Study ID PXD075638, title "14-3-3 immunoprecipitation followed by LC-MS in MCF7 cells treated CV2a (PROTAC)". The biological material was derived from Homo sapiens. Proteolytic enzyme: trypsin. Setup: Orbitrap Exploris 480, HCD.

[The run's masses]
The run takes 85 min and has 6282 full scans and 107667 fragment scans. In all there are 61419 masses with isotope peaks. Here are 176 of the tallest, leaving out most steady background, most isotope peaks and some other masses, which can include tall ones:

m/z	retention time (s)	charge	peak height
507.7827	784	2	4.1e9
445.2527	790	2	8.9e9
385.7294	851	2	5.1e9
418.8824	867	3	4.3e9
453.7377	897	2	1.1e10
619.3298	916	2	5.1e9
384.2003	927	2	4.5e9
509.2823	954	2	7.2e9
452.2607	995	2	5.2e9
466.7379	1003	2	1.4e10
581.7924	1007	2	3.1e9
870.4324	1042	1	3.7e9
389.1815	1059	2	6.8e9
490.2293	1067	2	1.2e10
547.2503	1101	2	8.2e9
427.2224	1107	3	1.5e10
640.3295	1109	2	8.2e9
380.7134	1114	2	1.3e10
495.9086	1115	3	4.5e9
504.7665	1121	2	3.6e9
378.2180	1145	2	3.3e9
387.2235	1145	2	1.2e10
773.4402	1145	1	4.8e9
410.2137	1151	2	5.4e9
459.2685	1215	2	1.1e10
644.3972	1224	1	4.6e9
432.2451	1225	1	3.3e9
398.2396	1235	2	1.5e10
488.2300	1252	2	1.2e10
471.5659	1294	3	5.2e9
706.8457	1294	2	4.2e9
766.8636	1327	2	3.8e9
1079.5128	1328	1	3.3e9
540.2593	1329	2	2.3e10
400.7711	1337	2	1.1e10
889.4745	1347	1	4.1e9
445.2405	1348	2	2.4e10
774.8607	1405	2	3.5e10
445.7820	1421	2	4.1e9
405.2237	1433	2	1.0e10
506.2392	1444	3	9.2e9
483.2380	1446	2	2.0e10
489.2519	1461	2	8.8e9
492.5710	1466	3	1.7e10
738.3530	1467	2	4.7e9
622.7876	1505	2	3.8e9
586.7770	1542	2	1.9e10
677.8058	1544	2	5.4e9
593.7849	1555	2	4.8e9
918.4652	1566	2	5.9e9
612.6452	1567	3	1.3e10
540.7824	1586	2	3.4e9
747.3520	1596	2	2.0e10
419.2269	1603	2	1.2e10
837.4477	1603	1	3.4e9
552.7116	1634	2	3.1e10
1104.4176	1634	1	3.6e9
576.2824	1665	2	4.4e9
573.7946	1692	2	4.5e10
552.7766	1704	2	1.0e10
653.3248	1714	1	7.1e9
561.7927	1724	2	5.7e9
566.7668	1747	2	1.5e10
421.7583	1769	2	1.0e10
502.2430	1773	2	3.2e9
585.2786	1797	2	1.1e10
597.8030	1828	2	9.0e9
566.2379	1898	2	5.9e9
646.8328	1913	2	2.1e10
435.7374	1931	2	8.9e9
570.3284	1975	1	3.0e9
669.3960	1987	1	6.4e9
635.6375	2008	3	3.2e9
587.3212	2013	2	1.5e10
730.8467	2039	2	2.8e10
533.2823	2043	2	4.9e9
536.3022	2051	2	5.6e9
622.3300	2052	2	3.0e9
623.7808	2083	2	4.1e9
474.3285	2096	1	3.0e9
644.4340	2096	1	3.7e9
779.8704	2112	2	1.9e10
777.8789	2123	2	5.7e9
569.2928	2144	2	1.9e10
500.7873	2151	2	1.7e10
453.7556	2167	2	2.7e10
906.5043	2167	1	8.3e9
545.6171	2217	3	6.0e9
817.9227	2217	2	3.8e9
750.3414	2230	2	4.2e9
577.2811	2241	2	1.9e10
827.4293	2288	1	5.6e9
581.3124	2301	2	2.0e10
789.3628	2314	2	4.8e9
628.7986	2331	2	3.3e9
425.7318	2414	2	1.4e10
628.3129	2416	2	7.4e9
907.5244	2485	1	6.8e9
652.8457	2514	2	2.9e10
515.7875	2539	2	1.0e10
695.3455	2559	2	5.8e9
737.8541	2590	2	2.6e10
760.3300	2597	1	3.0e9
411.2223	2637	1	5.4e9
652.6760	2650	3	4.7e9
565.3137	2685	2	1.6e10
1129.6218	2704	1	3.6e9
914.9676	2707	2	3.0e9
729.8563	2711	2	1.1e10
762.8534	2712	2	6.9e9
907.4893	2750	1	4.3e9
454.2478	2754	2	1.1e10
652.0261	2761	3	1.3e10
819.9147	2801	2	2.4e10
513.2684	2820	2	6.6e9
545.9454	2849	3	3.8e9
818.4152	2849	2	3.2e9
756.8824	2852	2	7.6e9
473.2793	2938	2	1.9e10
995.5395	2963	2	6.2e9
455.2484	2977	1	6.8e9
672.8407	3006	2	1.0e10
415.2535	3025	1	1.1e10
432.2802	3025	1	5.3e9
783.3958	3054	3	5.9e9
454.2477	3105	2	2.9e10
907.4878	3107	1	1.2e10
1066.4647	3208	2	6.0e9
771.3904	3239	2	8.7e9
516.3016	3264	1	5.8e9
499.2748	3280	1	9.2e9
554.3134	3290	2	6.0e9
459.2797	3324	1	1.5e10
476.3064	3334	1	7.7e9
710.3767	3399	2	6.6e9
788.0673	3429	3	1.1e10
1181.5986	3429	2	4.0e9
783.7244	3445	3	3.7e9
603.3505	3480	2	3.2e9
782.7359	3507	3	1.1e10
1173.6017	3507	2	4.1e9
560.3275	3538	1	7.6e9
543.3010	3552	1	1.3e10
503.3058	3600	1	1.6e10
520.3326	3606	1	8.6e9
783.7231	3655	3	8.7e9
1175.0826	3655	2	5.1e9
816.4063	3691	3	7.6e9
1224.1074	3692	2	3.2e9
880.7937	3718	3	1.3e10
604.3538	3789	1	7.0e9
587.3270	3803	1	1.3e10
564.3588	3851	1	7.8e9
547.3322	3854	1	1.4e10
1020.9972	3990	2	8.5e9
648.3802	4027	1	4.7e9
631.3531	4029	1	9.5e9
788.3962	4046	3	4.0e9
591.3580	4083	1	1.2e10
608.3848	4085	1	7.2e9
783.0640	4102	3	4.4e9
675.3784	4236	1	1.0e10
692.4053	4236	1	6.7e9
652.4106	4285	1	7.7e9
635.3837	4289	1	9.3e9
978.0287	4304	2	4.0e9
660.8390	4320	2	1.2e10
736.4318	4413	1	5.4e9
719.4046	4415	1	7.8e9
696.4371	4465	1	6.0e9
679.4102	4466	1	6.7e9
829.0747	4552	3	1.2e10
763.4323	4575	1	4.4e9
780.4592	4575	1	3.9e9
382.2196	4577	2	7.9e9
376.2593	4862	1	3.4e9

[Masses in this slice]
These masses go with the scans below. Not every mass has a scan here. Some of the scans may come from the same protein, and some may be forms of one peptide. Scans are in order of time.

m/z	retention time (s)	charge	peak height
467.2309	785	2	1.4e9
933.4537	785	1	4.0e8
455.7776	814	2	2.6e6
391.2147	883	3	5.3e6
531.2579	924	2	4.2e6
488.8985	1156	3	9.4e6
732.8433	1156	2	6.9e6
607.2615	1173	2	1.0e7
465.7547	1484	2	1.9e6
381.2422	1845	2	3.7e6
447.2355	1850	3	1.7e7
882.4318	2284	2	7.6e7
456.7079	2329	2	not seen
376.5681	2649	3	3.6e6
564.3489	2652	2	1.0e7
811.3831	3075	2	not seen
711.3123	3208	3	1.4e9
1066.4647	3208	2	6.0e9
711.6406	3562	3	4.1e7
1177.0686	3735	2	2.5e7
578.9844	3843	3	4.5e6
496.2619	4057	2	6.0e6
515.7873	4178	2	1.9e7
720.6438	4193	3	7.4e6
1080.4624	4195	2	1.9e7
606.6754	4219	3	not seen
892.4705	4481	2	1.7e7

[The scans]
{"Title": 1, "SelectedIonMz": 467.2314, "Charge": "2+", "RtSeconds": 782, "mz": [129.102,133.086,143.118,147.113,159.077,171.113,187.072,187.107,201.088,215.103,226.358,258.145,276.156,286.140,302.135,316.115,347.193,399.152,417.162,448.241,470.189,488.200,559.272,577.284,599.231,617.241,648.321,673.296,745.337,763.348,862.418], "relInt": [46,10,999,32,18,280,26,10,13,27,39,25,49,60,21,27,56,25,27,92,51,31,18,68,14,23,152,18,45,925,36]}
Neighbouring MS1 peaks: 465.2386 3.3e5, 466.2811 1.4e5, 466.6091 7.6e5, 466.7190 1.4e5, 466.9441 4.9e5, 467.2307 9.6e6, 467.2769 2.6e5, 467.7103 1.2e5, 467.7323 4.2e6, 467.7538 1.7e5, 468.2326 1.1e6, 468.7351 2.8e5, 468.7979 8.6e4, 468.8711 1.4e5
Assignments:
  147.113 y1 +K
  276.156 y2 +E
  347.193 y3 +A
  448.241 y4 +T
  577.284 y5 +E
  648.321 y6 +A
  763.348 y7 +D
  862.418 y8 +V
  171.113 b2 +AV
  286.140 b3 +D
  129.102 y1-H2O
  559.272 y5-H2O
  745.337 y7-H2O
  143.118 a2
  258.145 a3
  159.077 int. DA-CO
  187.072 int. DA
  187.107 int. VD-CO
  201.088 int. AE
  215.103 int. VD
  302.135 int. AET
  316.115 int. DAE
  417.162 int. DAET
ID: AVDAETAEK
Est. probability: 99%
Protein: Immunoglobulin G-binding protein G (spg, P06654, Streptococcus sp.), a common contaminant

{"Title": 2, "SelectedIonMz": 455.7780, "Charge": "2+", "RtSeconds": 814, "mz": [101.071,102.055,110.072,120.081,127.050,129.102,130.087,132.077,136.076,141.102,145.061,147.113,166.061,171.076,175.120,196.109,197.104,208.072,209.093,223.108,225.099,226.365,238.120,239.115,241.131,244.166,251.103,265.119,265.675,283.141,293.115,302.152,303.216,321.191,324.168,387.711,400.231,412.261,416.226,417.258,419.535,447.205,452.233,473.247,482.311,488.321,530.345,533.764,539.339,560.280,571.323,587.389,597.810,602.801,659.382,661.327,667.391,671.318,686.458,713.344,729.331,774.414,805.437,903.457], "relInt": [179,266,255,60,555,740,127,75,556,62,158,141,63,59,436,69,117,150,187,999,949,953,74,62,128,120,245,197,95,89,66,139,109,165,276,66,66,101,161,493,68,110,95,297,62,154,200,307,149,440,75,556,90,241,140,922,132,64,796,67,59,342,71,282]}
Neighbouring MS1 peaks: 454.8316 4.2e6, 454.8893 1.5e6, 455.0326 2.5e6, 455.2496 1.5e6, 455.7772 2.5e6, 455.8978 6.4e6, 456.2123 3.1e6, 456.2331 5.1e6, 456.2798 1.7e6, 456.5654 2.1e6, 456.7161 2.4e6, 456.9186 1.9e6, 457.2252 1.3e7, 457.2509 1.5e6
Assignments:
  175.120 y1 +R
  488.321 y4 +VIT
  587.389 y5 +V
  686.458 y6 +V
  412.261 y7++ +H
  225.099 b2 +SH
  324.168 b3 +V
  197.104 a2
  110.072 imm(H)
ID: SHVVVITR
Est. probability: 99%
Protein: Inactive tyrosine-protein kinase PEAK1 (PEAK1, Q9H792)

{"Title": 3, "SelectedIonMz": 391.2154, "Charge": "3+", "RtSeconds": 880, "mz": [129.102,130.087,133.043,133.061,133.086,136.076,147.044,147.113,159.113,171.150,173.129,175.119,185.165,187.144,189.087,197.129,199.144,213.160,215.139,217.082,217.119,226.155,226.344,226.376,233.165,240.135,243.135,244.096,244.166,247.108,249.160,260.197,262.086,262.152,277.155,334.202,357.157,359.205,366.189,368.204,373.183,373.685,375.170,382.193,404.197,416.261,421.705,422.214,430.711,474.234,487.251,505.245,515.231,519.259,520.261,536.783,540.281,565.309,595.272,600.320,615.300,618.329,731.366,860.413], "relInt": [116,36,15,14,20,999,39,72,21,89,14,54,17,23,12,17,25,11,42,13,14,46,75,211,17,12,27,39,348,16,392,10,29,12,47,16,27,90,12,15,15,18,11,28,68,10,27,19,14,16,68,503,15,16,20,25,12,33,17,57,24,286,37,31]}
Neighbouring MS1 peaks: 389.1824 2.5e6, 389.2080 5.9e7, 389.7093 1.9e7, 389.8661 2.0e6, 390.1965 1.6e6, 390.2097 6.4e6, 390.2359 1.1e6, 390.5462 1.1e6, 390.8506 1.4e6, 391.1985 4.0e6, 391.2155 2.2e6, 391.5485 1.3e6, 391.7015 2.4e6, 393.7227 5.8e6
Assignments:
  175.119 y1 +R
  262.152 y2 +S
  359.205 y3 +P
  474.234 y4 +D
  731.366 y6 +EK
  366.189 y6++
  860.413 y7 +E
  430.711 y7++
  487.251 y8++ +L
  536.783 y9++ +V
  199.144 b2 +VV
  421.705 y7-H2O++
  171.150 a2
ID: VVLEEKDPSR
Est. probability: 90%
Protein: Regulator of G-protein signaling 12 (RGS12, O14924)

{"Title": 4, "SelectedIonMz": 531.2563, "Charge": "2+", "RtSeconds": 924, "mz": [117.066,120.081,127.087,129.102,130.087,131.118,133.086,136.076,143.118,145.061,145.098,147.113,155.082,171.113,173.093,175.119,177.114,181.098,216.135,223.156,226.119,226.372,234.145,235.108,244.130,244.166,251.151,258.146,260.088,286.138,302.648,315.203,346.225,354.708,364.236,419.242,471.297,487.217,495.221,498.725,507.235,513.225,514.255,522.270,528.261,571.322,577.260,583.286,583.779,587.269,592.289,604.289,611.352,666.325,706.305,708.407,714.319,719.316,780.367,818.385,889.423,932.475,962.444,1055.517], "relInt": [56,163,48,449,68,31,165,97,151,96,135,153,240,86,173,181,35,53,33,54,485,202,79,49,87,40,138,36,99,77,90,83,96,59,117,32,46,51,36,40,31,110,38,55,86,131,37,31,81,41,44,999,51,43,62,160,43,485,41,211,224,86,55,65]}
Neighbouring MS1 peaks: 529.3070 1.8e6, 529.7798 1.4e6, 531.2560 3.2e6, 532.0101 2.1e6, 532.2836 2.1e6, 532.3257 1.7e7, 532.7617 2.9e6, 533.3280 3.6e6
Assignments:
  175.119 y1 +R
  507.235 y4 +TC(cam)A
  604.289 y5 +P
  302.648 y5++
  719.316 y6 +D
  818.385 y7 +V
  889.423 y8 +A
  173.093 b2 +AT
  244.130 b3 +A
  155.082 b2-H2O
  226.119 b3-H2O
  145.098 a2
  216.135 a3
  143.118 int. AV-CO
  171.113 int. AV
ID: ATAVDPTC(cam)AR
Est. probability: 99%
Protein: Polyisoprenoid diphosphate/phosphate phosphohydrolase PLPP6 (PLPP6, Q8IY26)

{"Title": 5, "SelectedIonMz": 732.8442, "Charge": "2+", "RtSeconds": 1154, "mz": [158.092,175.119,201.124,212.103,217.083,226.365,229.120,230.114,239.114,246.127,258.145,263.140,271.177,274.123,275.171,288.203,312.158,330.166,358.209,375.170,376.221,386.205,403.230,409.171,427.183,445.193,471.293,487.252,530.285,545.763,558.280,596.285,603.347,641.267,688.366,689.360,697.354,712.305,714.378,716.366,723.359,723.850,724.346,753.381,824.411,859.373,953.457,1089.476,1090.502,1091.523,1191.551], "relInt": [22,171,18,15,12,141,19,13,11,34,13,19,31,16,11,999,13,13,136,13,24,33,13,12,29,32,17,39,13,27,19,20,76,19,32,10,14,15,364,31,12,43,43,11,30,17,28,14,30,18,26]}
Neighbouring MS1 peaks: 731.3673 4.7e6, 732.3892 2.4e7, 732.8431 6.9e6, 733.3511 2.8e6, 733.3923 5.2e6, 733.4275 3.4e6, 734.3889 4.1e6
Assignments:
  275.171 y2 +QK
  376.221 y3 +T
  753.381 y6 +FTE
  824.411 y7 +A
  953.457 y8 +E
  1090.502 y9 +H
  545.763 y9++
  1191.551 y10 +T
  596.285 y10++
  274.123 b2 +C(cam)L
  375.170 b3 +T
  641.267 b5 +HE
  712.305 b6 +A
  859.373 b7 +F
  1089.476 b9 +TE
  258.145 y2-NH3
  358.209 y3-H2O
  487.252 y4-H2O
  246.127 a2
  723.850 parent-H2O++
  724.346 parent-H2O++ isotope
ID: C(cam)LTHEAFTETQK
Est. probability: 99%
Protein: Protein Smaug homolog 2 (SAMD4B, Q5PRF9)

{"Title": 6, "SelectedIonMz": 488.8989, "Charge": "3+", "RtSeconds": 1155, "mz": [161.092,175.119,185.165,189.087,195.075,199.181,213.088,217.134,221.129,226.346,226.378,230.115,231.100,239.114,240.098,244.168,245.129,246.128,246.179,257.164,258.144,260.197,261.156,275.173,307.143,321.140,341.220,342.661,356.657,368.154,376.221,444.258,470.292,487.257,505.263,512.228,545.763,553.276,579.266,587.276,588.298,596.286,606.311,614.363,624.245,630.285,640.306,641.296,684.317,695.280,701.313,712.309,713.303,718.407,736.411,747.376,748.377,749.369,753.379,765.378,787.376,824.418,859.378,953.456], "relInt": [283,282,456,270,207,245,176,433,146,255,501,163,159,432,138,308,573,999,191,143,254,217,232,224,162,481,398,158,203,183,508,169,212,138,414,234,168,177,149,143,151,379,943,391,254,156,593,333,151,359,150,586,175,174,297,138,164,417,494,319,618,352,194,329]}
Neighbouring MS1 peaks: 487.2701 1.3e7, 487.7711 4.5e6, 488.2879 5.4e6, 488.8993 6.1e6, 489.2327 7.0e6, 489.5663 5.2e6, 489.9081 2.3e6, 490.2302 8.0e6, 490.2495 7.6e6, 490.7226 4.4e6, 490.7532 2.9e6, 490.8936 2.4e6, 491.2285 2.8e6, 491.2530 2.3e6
Same neutral mass as scan 5, at another charge and at about the same time. The peaks in common include that scan's b7, y2, y3, y6, y7, y8, y9++ and y10++.
Assignments:
  275.173 y2 +QK
  376.221 y3 +T
  505.263 y4 +E
  606.311 y5 +T
  753.379 y6 +F
  824.418 y7 +A
  953.456 y8 +E
  545.763 y9++ +H
  596.286 y10++ +T
  512.228 b4
  321.140 b5++ +E
  712.309 b6 +A
  356.657 b6++
  859.378 b7 +F
  258.144 y2-NH3
  487.257 y4-H2O
  588.298 y5-H2O
  587.276 y10-H2O++
  246.128 a2
  684.317 a6
ID: C(cam)LTHEAFTETQK
Est. probability: 99%
Protein: Protein Smaug homolog 2 (SAMD4B, Q5PRF9)

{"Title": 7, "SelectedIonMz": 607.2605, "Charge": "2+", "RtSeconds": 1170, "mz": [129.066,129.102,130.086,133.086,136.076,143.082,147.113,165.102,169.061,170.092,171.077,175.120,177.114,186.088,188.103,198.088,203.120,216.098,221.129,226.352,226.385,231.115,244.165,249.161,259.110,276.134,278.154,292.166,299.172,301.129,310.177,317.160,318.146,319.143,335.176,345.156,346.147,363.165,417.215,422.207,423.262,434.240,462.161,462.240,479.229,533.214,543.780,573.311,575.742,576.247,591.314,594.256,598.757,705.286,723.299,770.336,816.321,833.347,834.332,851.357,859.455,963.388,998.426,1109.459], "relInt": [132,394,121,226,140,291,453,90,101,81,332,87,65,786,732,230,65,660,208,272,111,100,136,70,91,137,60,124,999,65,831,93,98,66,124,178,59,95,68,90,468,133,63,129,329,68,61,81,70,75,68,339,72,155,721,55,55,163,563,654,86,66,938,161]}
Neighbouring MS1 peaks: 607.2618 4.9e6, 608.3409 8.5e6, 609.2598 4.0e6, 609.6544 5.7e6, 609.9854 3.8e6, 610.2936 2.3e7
Assignments:
  147.113 y1 +K
  278.154 y2 +M
  335.176 y3 +G
  422.207 y4 +S
  479.229 y5 +G
  594.256 y6 +D
  723.299 y7 +E
  851.357 y8 +Q
  998.426 y9 +F
  216.098 b2 +NT
  363.165 b3 +F
  129.102 y1-H2O
  130.086 y1-NH3
  318.146 y3-NH3
  231.115 y5-H2O++
  576.247 y6-H2O
  705.286 y7-H2O
  833.347 y8-H2O
  834.332 y8-NH3
  198.088 b2-H2O
  345.156 b3-H2O
  188.103 a2
  276.134 int. FQ
ID: NTFQEDGSGMK
Est. probability: 99%
Protein: Protein Smaug homolog 2 (SAMD4B, Q5PRF9)

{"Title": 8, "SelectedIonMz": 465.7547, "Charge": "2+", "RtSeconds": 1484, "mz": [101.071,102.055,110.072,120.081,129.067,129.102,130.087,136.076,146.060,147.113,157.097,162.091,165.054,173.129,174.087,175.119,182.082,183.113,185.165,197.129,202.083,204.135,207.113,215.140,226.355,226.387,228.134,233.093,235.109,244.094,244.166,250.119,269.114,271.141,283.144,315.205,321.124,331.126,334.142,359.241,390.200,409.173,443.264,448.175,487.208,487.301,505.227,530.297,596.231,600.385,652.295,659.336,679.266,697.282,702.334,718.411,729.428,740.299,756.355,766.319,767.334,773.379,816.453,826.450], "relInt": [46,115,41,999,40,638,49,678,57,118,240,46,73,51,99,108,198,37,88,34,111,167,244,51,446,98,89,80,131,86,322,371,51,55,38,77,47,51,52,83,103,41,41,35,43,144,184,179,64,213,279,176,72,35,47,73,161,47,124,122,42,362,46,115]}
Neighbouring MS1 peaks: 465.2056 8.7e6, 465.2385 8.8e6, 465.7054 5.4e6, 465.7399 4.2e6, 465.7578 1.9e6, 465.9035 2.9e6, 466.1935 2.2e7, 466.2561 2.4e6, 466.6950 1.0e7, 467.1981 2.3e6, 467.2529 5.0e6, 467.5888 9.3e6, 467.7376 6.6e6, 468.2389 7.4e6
Assignments:
  175.119 y1 +R
  359.241 y3 +AL
  487.301 y4 +Q
  600.385 y5 +L
  729.428 y6 +E
  816.453 y7 +S
  202.083 b2 +NS
  331.126 b3 +E
  174.087 a2
  101.071 imm(Q)
  102.055 imm(E)
ID: NSELQALR
Est. probability: 90%
Protein: Isoform 2 of Myomegalin (PDE4DIP, Q5VU43-2) (or a close relative)

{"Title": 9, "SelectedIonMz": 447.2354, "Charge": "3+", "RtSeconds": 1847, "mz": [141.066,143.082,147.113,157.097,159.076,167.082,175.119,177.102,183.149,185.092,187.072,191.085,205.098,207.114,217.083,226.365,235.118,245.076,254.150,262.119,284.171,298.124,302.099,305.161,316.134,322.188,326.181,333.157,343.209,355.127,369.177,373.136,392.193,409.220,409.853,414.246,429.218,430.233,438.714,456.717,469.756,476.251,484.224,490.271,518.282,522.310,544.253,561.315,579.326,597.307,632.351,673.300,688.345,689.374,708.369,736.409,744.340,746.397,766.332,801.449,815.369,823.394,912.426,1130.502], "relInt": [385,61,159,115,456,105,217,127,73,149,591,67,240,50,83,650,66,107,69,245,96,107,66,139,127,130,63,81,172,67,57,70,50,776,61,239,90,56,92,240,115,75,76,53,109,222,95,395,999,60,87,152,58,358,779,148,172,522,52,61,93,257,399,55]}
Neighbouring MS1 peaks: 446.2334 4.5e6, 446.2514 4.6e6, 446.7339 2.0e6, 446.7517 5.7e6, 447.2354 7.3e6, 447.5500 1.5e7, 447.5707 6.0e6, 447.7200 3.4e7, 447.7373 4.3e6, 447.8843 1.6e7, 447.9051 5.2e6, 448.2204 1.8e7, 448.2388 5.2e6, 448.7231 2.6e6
Assignments:
  175.119 y1 +R
  801.449 y6
  469.756 y7++ +H
ID: ERDHDLERLR as its M+1 isotope
Est. probability: 30%
Protein: Isoform 2 of Myomegalin (PDE4DIP, Q5VU43-2) (or a close relative), if the peptide is right

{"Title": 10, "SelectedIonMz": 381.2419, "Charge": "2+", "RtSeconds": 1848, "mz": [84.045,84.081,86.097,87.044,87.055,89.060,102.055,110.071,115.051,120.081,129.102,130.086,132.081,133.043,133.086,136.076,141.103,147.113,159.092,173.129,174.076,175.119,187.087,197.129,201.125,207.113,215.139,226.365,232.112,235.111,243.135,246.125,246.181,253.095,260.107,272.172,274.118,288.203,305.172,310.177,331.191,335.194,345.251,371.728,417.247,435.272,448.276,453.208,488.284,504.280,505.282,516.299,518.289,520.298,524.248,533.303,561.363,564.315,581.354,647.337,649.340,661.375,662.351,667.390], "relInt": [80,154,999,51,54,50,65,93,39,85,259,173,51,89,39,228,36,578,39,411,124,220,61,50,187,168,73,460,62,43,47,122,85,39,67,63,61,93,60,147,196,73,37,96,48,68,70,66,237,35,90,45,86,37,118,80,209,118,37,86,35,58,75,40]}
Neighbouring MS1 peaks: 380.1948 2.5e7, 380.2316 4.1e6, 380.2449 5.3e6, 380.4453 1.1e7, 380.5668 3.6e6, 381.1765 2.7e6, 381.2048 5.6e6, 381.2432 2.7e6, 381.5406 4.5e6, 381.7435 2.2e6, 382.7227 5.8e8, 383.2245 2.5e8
Assignments:
  147.113 y1 +K
  335.194 y3 +ST
  448.276 y4 +L
  561.363 y5 +L
  201.125 b2 +TV
  129.102 y1-H2O
  130.086 y1-NH3
  173.129 a2
  84.081 imm(K-NH3)
  86.097 imm(L/I)
ID: TVLLSTK
Est. probability: 40%
Could also be: SLLLSTK - 15%

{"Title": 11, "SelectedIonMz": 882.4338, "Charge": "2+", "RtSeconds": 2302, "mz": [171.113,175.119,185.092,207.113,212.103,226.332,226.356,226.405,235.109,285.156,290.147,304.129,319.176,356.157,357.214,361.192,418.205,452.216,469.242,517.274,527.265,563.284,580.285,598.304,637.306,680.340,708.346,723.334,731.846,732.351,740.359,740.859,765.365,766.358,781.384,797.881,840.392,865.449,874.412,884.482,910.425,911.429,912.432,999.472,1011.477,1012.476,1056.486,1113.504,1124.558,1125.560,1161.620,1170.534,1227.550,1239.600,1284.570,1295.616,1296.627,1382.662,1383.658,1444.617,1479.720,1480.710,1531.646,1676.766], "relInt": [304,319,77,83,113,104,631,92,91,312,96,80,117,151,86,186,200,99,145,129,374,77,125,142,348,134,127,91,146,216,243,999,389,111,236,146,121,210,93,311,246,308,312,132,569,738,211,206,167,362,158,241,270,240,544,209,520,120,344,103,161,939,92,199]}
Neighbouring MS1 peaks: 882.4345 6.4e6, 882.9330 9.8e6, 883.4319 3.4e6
Assignments:
  175.119 y1 +R
  290.147 y2 +D
  418.205 y3 +Q
  517.274 y4 +V
  680.340 y5 +Y
  781.384 y6 +T
  910.425 y7 +E
  1011.477 y8 +T
  1124.558 y9 +L
  1295.616 y11 +GN
  1382.662 y12 +S
  1479.720 y13 +P
  740.359 y13++
  171.113 b2 +VA
  285.156 b3 +N
  469.242 b5 +PS
  731.846 y13-NH3++
  452.216 b5-NH3
  356.157 int. NPSG
  732.351 y13-NH3++ isotope
ID: VANPSGNLTETYVQDR
Est. probability: 99%
Protein: Filamin-A (FLNA, P21333)
Likely co-fragmented peptide: FSSC(cam)GGGGGSFGAGGGFGSR [z=2] - b2 235.109, y3 319.176, y6 580.285, y7 637.306, y8 708.346, y9 765.365, y10 912.432, y11 999.472, y12 1056.486, y13 1113.504, y14 1170.534, y15 1227.550, y16 1284.570, y18 1531.646

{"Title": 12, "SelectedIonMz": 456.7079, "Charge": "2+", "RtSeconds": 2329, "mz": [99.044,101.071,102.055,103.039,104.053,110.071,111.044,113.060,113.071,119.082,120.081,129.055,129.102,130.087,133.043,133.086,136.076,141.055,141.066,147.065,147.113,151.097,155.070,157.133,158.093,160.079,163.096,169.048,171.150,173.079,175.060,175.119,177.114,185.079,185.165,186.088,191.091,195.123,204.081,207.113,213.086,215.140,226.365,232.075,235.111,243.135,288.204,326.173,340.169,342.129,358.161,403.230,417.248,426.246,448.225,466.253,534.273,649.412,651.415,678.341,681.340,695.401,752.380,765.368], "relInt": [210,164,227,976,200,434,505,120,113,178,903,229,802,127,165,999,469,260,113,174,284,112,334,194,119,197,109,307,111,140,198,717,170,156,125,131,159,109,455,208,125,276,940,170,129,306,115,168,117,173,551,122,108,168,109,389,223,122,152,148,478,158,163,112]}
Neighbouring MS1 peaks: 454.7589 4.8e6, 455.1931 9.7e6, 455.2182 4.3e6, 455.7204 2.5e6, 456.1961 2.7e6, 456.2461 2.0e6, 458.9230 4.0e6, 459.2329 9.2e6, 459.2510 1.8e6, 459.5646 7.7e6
Assignments:
  175.119 y1 +R
  403.230 y3 +LD
  534.273 y4 +M
  681.340 y5 +F
  752.380 y6 +A
  232.075 b2 +C(cam)A
  158.093 y1-NH3
  133.043 a1
  204.081 a2
  104.053 imm(M)
  120.081 imm(F)
ID: C(cam)AFMLDR
Est. probability: 99%
Protein: Isoform 2 of Myomegalin (PDE4DIP, Q5VU43-2) (or a close relative)

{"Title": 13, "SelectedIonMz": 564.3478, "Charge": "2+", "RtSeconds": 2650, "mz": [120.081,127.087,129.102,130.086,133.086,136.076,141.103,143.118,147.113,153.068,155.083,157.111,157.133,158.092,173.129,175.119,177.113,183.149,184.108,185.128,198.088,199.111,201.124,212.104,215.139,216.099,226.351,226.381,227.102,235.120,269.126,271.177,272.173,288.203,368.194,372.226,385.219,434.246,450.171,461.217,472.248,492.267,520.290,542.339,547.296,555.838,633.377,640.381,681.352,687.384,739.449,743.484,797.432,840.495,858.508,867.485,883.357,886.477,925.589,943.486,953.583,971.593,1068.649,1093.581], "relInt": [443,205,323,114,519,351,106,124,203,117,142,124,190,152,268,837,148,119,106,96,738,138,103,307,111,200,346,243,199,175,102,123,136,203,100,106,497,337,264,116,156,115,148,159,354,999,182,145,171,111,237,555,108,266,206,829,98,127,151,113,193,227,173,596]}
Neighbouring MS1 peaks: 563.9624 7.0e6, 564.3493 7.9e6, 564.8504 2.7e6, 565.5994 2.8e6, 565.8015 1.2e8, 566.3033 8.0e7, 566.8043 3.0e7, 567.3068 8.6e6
Assignments:
  175.119 y1 +R
  288.203 y2 +L
  743.484 y7
  858.508 y8 +D
  971.593 y9 +L
  385.219 b3 +RLD
  640.381 b6 +LAA
  739.449 b7 +V
  840.495 b8 +T
  953.583 b9 +L
  157.111 y1-H2O
  158.092 y1-NH3
  271.177 y2-NH3
  372.226 y3-NH3
  542.339 y5-NH3
  368.194 b3-NH3
  925.589 a9
  555.838 parent-NH3++
ID: RLDLAAVTLR
Est. probability: 99%
Protein: Endosomal transmembrane epsin interactor 1 (ENTREP1, Q15884)

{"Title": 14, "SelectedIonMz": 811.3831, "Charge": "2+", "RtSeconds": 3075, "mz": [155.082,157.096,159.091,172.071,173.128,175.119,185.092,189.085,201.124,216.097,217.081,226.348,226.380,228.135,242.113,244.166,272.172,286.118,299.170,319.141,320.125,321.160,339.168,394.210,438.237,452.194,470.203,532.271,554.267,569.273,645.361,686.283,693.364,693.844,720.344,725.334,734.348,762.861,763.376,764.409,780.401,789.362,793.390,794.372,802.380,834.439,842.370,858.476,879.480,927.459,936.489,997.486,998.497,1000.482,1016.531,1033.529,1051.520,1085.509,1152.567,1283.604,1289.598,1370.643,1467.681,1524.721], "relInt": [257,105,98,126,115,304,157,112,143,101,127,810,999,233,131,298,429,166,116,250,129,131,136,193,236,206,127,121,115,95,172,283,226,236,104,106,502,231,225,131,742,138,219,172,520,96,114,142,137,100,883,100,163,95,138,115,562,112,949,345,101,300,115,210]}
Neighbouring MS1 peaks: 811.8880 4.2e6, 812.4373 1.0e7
Assignments:
  175.119 y1 +R
  693.364 y6
  780.401 y7 +S
  879.480 y8 +V
  936.489 y9 +G
  1051.520 y10 +D
  1152.567 y11 +T
  1283.604 y12 +M
  1370.643 y13 +S
  1467.681 y14 +P
  734.348 y14++
  1524.721 y15 +G
  762.861 y15++
  155.082 b2 +PG
  339.168 b4 +PS
  470.203 b5 +M
  686.283 b7 +TD
  842.370 b9 +GV
  763.376 y7-NH3
  321.160 b4-H2O
  452.194 b5-H2O
  802.380 parent-H2O++
  157.096 int. GV
  185.092 int. PS
  189.085 int. TD-CO
  217.081 int. TD
  228.135 int. LN
  242.113 int. GPS
ID: PGPSMTDGVSSGFLNR
Est. probability: 99%
Protein: Isoform 2 of Myomegalin (PDE4DIP, Q5VU43-2) (or a close relative)

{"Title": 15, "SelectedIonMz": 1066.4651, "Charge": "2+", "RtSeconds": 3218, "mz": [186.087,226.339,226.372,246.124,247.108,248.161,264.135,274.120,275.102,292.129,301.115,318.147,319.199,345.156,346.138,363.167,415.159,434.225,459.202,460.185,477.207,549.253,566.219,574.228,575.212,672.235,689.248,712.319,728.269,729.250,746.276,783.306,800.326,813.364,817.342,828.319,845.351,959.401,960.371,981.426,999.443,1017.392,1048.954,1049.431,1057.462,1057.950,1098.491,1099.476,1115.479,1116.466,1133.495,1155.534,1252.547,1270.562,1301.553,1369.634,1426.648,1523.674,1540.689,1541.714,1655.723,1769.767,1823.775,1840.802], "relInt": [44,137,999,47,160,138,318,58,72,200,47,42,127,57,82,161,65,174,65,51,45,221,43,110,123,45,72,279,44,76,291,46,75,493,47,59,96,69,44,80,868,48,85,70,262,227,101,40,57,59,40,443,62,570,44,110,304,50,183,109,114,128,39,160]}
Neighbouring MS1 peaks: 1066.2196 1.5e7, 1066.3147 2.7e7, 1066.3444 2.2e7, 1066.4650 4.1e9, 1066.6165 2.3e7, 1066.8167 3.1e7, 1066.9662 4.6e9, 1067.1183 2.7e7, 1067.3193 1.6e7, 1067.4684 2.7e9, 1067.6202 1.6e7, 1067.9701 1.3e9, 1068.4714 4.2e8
Assignments:
  248.161 y2 +TK
  319.199 y3 +A
  434.225 y4 +D
  549.253 y5 +D
  712.319 y6 +Y
  813.364 y7 +T
  999.443 y8 +W
  1155.534 y10 +GV
  1270.562 y11 +D
  1369.634 y12 +V
  1426.648 y13 +G
  1540.689 y14 +N
  1655.723 y15 +D
  1769.767 y16 +N
  1840.802 y17 +A
  292.129 b2 +QY
  363.167 b3 +A
  477.207 b4 +N
  1133.495 b11
  981.426 y8-H2O
  1252.547 y11-H2O
  1523.674 y14-NH3
  1823.775 y17-NH3
  274.120 b2-H2O
  275.102 b2-NH3
  345.156 b3-H2O
  346.138 b3-NH3
  459.202 b4-H2O
  460.185 b4-NH3
  574.228 b5-H2O
  575.212 b5-NH3
  689.248 b6-NH3
  746.276 b7-NH3
  845.351 b8-NH3
  960.371 b9-NH3
  1017.392 b10-NH3
  1115.479 b11-H2O
  1116.466 b11-NH3
  1301.553 b12-H2O
  264.135 a2
  1057.462 parent-H2O++
  1057.950 parent-NH3++
  186.087 int. AN
  301.115 int. AND
  415.159 int. ANDN
ID: QYANDNGVDGVWTYDDATK
Est. probability: 99%
Protein: Immunoglobulin G-binding protein G (spg, P06654, Streptococcus sp.), a common contaminant

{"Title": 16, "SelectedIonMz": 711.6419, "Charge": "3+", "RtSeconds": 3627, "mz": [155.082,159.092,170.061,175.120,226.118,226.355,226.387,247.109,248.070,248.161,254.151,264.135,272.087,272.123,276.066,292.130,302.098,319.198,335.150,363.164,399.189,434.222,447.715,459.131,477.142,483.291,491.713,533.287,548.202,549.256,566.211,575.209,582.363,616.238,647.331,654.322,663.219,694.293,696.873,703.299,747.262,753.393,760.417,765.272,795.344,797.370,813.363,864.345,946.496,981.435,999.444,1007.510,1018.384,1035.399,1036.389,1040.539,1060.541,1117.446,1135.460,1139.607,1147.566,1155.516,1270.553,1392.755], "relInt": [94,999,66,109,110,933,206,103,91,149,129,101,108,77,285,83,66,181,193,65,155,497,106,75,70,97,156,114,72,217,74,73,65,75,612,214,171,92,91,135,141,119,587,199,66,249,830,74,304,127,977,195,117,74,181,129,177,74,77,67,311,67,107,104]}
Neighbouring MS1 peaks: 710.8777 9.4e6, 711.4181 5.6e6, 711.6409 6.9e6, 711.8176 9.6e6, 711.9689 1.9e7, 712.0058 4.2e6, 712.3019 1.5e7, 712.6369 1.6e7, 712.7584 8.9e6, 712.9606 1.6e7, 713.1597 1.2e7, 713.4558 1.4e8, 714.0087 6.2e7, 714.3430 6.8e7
Compared with scan 15, this peptide measures about 0.99 Da heavier. Shared peaks include scan 15's y2, y3, y4, y5, y7, y8, y10 and y11.
Assignments:
  248.161 y2 +TK
  319.198 y3 +A
  434.222 y4 +D
  549.256 y5 +D
  813.363 y7 +TY
  999.444 y8 +W
  1155.516 y10 +GV
  1270.553 y11 +D
  292.130 b2 +QY
  363.164 b3 +A
  1035.399 b10
  694.293 y6-H2O
  795.344 y7-H2O
  981.435 y8-H2O
  491.713 y8-NH3++
  575.209 b5-NH3
  747.262 b7-NH3
  1018.384 b10-NH3
  1117.446 b11-NH3
  264.135 a2
  272.123 int. N(deam)GV
  302.098 int. DDA
  159.092 imm(W)
ID: QYANDN(deam)GVDGVWTYDDATK
Est. probability: 80%
Could also be: QYAN(deam)DNGVDGVWTYDDATK - 15%
Too few site-determining ions to place the modification firmly.
Protein: Immunoglobulin G-binding protein G (spg, P06654, Streptococcus sp.), a common contaminant

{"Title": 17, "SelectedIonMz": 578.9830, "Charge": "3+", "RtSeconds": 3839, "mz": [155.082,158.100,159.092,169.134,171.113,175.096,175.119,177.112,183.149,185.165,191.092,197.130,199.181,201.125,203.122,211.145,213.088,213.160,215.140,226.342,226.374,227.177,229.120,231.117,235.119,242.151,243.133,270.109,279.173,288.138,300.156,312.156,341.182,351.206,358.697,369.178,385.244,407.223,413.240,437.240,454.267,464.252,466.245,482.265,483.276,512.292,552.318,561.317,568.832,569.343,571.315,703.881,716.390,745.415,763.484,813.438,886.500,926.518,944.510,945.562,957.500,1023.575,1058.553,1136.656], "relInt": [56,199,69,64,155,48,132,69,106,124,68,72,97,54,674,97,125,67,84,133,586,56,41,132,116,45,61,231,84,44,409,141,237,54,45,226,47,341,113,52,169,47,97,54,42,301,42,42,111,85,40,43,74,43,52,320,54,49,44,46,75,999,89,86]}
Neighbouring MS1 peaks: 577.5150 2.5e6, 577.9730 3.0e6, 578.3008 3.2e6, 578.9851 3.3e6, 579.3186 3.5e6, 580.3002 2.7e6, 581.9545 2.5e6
Assignments:
  175.119 y1 +R
  466.245 y4 +YGA
  716.390 y6 +HI
  358.697 y6++
  813.438 y7 +P
  407.223 y7++
  926.518 y8 +L
  1023.575 y9 +P
  512.292 y9++
  1136.656 y10 +I
  568.832 y10++
  483.276 y13+++ +PDV
  231.117 b2 +MV
  288.138 b3 +G
  203.122 a2
  270.109 int. GPD
  312.156 int. PDV
  369.178 int. VGPD
ID: MVGPDVIPLPHIYGAR
Est. probability: 99%
Protein: Endosomal transmembrane epsin interactor 1 (ENTREP1, Q15884)

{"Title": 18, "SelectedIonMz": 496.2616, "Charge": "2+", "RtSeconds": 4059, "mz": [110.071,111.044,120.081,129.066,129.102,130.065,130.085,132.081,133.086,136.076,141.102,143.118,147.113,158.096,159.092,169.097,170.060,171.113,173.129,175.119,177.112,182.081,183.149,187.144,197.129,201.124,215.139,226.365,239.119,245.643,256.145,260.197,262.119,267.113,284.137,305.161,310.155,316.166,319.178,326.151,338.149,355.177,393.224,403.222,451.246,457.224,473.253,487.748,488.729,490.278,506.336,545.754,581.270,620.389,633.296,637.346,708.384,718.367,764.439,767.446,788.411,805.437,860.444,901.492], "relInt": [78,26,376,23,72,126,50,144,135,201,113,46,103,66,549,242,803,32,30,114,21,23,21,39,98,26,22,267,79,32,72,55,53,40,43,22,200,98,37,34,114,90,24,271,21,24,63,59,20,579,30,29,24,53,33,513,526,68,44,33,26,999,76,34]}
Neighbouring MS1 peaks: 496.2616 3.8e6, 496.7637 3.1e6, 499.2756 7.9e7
Assignments:
  175.119 y1 +R
  393.224 y3 +AF
  490.278 y4 +P
  245.643 y4++
  637.346 y5 +F
  319.178 y5++
  708.384 y6 +A
  805.437 y7 +P
  403.222 y7++
  284.137 b2 +WP
  355.177 b3 +A
  305.161 y2-NH3
  473.253 y4-NH3
  788.411 y7-NH3
  256.145 a2
  487.748 parent-NH3++
  141.102 int. PA-CO
  169.097 int. PA
  316.166 int. PAF
  120.081 imm(F)
  159.092 imm(W)
ID: WPAFPAFR
Est. probability: 99%
Protein: DENN domain-containing protein 4B (DENND4B, O75064)

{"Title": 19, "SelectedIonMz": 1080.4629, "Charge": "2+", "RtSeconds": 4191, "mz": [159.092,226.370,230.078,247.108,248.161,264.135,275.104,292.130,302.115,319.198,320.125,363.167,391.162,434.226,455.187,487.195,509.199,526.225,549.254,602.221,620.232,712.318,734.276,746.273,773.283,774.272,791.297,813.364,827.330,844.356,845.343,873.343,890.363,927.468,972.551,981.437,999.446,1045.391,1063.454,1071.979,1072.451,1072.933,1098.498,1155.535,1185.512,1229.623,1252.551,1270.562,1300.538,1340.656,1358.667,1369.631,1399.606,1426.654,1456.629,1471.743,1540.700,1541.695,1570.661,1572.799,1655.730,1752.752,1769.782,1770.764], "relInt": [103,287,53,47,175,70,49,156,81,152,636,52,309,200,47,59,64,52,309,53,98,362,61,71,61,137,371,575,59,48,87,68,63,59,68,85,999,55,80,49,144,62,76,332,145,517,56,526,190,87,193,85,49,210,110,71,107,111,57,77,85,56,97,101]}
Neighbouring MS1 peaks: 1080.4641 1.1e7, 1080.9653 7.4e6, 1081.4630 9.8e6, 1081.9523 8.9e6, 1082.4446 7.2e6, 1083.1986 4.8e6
Relative to scan 15, this peptide measures about 28.00 Da heavier. Shared peaks include scan 15's y7, y8, y10, y11, y12, y13, y14 and y15. Moved by the same mass: that scan's b2 to 320.125, b3 to 391.162.
Assignments:
  248.161 y2 +TK
  319.198 y3 +A
  434.226 y4 +D
  549.254 y5 +D
  712.318 y6 +Y
  813.364 y7 +T
  999.446 y8 +W
  1155.535 y10 +GV
  1270.562 y11 +D
  1369.631 y12 +V
  1426.654 y13 +G
  1540.700 y14 +N
  1655.730 y15 +D
  320.125 b2 +(fo)-QY
  391.162 b3 +A
  620.232 b5 +ND
  734.276 b6 +N
  791.297 b7 +G
  890.363 b8 +V
  981.437 y8-H2O
  1252.551 y11-H2O
  1752.752 y16-NH3
  302.115 b2-H2O
  487.195 b4-H2O
  602.221 b5-H2O
  773.283 b7-H2O
  774.272 b7-NH3
  873.343 b8-NH3
  1045.391 b10-NH3
  292.130 a2
  363.167 a3
  230.078 int. ND
  159.092 imm(W)
  1541.695 y14 isotope
ID: (fo)-QYANDNGVDGVWTYDDATK
Est. probability: 85%
Protein: Immunoglobulin G-binding protein G (spg, P06654, Streptococcus sp.), a common contaminant

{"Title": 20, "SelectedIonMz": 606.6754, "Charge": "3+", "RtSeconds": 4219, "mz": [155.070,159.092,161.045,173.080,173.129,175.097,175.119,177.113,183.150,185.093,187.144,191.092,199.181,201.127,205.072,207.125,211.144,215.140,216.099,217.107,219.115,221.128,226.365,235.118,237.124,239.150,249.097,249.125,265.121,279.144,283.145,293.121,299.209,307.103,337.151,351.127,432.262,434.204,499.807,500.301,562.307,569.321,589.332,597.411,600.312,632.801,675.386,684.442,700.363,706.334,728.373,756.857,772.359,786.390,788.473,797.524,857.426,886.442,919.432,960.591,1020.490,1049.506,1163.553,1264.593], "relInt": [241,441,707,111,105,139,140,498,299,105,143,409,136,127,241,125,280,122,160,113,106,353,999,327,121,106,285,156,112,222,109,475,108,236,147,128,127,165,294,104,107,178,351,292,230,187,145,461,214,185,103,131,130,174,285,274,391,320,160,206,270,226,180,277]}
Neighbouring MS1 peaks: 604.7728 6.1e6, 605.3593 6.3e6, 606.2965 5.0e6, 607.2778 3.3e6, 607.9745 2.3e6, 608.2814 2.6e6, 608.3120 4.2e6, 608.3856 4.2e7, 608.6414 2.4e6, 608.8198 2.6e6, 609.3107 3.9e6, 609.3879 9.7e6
Assignments:
  175.119 y1 +R
  597.411 y5
  299.209 y5++
  684.442 y6 +S
  797.524 y7 +L
  960.591 y8 +Y
  600.312 b6
  786.390 b7 +W
  857.426 b8 +A
  1020.490 b9 +Y
  239.150 b2-NH3
  216.099 int. SGA
  159.092 imm(W)
ID: RVESGAWAYLSPLVLR as its M+1 isotope
Est. probability: 90%
Protein: DENN domain-containing protein 4B (DENND4B, O75064)

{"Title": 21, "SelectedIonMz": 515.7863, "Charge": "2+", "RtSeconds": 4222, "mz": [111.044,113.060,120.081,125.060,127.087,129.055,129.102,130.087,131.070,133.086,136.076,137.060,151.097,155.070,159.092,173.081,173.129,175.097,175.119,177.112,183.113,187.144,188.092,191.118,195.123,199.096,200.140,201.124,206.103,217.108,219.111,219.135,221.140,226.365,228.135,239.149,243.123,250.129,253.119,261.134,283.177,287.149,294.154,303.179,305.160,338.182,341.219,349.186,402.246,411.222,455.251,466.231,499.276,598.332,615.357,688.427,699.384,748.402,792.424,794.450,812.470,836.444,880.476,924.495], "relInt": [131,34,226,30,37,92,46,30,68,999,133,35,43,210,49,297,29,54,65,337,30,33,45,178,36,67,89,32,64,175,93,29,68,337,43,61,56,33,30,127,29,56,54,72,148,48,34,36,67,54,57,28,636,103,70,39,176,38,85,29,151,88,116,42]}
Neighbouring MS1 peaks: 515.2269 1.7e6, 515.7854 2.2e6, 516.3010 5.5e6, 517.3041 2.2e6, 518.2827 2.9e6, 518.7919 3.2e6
Assignments:
  175.119 y1 +R
  338.182 y2 +Y
  598.332 y4 +FL
  699.384 y5 +T
  812.470 y6 +L
  219.111 b2 +AF
  794.450 y6-H2O
  191.118 a2
  120.081 imm(F)
  136.076 imm(Y)
ID: AFLTFLYR
Est. probability: 90%
Protein: DENN domain-containing protein 4B (DENND4B, O75064)

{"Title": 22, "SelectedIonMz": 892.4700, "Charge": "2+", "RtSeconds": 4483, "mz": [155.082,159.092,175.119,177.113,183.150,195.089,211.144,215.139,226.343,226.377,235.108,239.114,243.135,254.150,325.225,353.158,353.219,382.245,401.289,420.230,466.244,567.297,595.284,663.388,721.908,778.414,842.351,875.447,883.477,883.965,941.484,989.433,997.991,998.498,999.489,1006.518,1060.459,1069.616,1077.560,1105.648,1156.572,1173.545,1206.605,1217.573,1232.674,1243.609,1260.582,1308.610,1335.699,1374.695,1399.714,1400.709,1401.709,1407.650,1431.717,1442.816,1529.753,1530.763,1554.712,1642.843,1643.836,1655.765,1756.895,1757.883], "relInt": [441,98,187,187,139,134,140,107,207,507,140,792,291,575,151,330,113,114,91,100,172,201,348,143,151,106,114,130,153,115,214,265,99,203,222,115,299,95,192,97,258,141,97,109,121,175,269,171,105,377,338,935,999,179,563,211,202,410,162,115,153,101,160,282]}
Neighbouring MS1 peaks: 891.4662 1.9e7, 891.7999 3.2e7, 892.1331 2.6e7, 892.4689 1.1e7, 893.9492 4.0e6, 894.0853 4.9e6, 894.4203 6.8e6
Assignments:
  175.119 y1 +R
  401.289 y3 +II
  663.388 y5 +FD
  1077.560 y9
  1206.605 y10 +E
  1374.695 y12 +PA
  1431.717 y13 +G
  155.082 b2 +PG
  254.150 b3 +V
  353.219 b4 +V
  778.414 b9
  1006.518 b11 +DI
  595.284 y10-NH3++
  325.225 a4
ID: PGVVGPAEADIDFDIIR
Est. probability: 99%
Protein: Filamin-A (FLNA, P21333)

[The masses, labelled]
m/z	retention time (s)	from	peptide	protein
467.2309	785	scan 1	AVDAETAEK	spg of Streptococcus sp., a contaminant
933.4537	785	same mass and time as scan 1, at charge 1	AVDAETAEK	spg of Streptococcus sp., a contaminant
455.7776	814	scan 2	SHVVVITR	PEAK1
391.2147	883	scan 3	VVLEEKDPSR	RGS12
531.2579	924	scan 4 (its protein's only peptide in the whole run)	ATAVDPTC(cam)AR	PLPP6 (rests on one peptide)
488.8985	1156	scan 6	C(cam)LTHEAFTETQK	SAMD4B
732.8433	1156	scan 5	C(cam)LTHEAFTETQK	SAMD4B
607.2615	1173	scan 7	NTFQEDGSGMK	SAMD4B
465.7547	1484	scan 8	NSELQALR	PDE4DIP (or a close relative)
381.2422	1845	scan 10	TVLLSTK (only a guess)	-
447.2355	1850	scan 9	ERDHDLERLR as its M+1 isotope (only a guess)	PDE4DIP (or a close relative), if the peptide is right
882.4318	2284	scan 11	VANPSGNLTETYVQDR	FLNA
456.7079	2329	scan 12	C(cam)AFMLDR	PDE4DIP (or a close relative)
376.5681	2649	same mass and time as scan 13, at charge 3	RLDLAAVTLR	ENTREP1
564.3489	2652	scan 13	RLDLAAVTLR	ENTREP1
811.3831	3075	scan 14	PGPSMTDGVSSGFLNR	PDE4DIP (or a close relative)
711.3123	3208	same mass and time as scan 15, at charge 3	QYANDNGVDGVWTYDDATK	spg of Streptococcus sp., a contaminant
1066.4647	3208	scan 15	QYANDNGVDGVWTYDDATK	spg of Streptococcus sp., a contaminant
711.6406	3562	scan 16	QYANDN(deam)GVDGVWTYDDATK (site uncertain)	spg of Streptococcus sp., a contaminant
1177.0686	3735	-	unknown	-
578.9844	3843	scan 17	MVGPDVIPLPHIYGAR	ENTREP1
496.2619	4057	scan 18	WPAFPAFR	DENND4B
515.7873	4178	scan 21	AFLTFLYR	DENND4B
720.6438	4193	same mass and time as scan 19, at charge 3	(fo)-QYANDNGVDGVWTYDDATK	spg of Streptococcus sp., a contaminant
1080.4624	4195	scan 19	(fo)-QYANDNGVDGVWTYDDATK	spg of Streptococcus sp., a contaminant
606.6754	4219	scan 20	RVESGAWAYLSPLVLR as its M+1 isotope	DENND4B
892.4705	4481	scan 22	PGVVGPAEADIDFDIIR	FLNA

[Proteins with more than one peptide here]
- Scans 1, 15, 16 and 19: 2 peptides of Immunoglobulin G-binding protein G (spg, P06654, Streptococcus sp.), a common contaminant. These scans cover residues 316-324 and 328-346 of its 448 residues.
- Scans 5, 6 and 7: 2 peptides of Protein Smaug homolog 2 (SAMD4B, Q5PRF9). These scans cover residues 292-302 and 506-517 of its 694 residues.
- Scans 8, 12 and 14: 3 peptides of Isoform 2 of Myomegalin (PDE4DIP, Q5VU43-2). These scans cover residues 54-60, 324-339 and 837-844 of its 1132 residues. Each could also come from a close relative. Scan 9 may belong here too.
- Scans 11 and 22: 2 peptides of Filamin-A (FLNA, P21333). These scans cover residues 812-828 and 1297-1312 of its 2647 residues.
- Scans 13 and 17: 2 peptides of Endosomal transmembrane epsin interactor 1 (ENTREP1, Q15884). These scans cover residues 166-181 and 301-310 of its 450 residues.
- Scans 18, 20 and 21: 3 peptides of DENN domain-containing protein 4B (DENND4B, O75064). These scans cover residues 324-339 and 1258-1273 of its 1496 residues.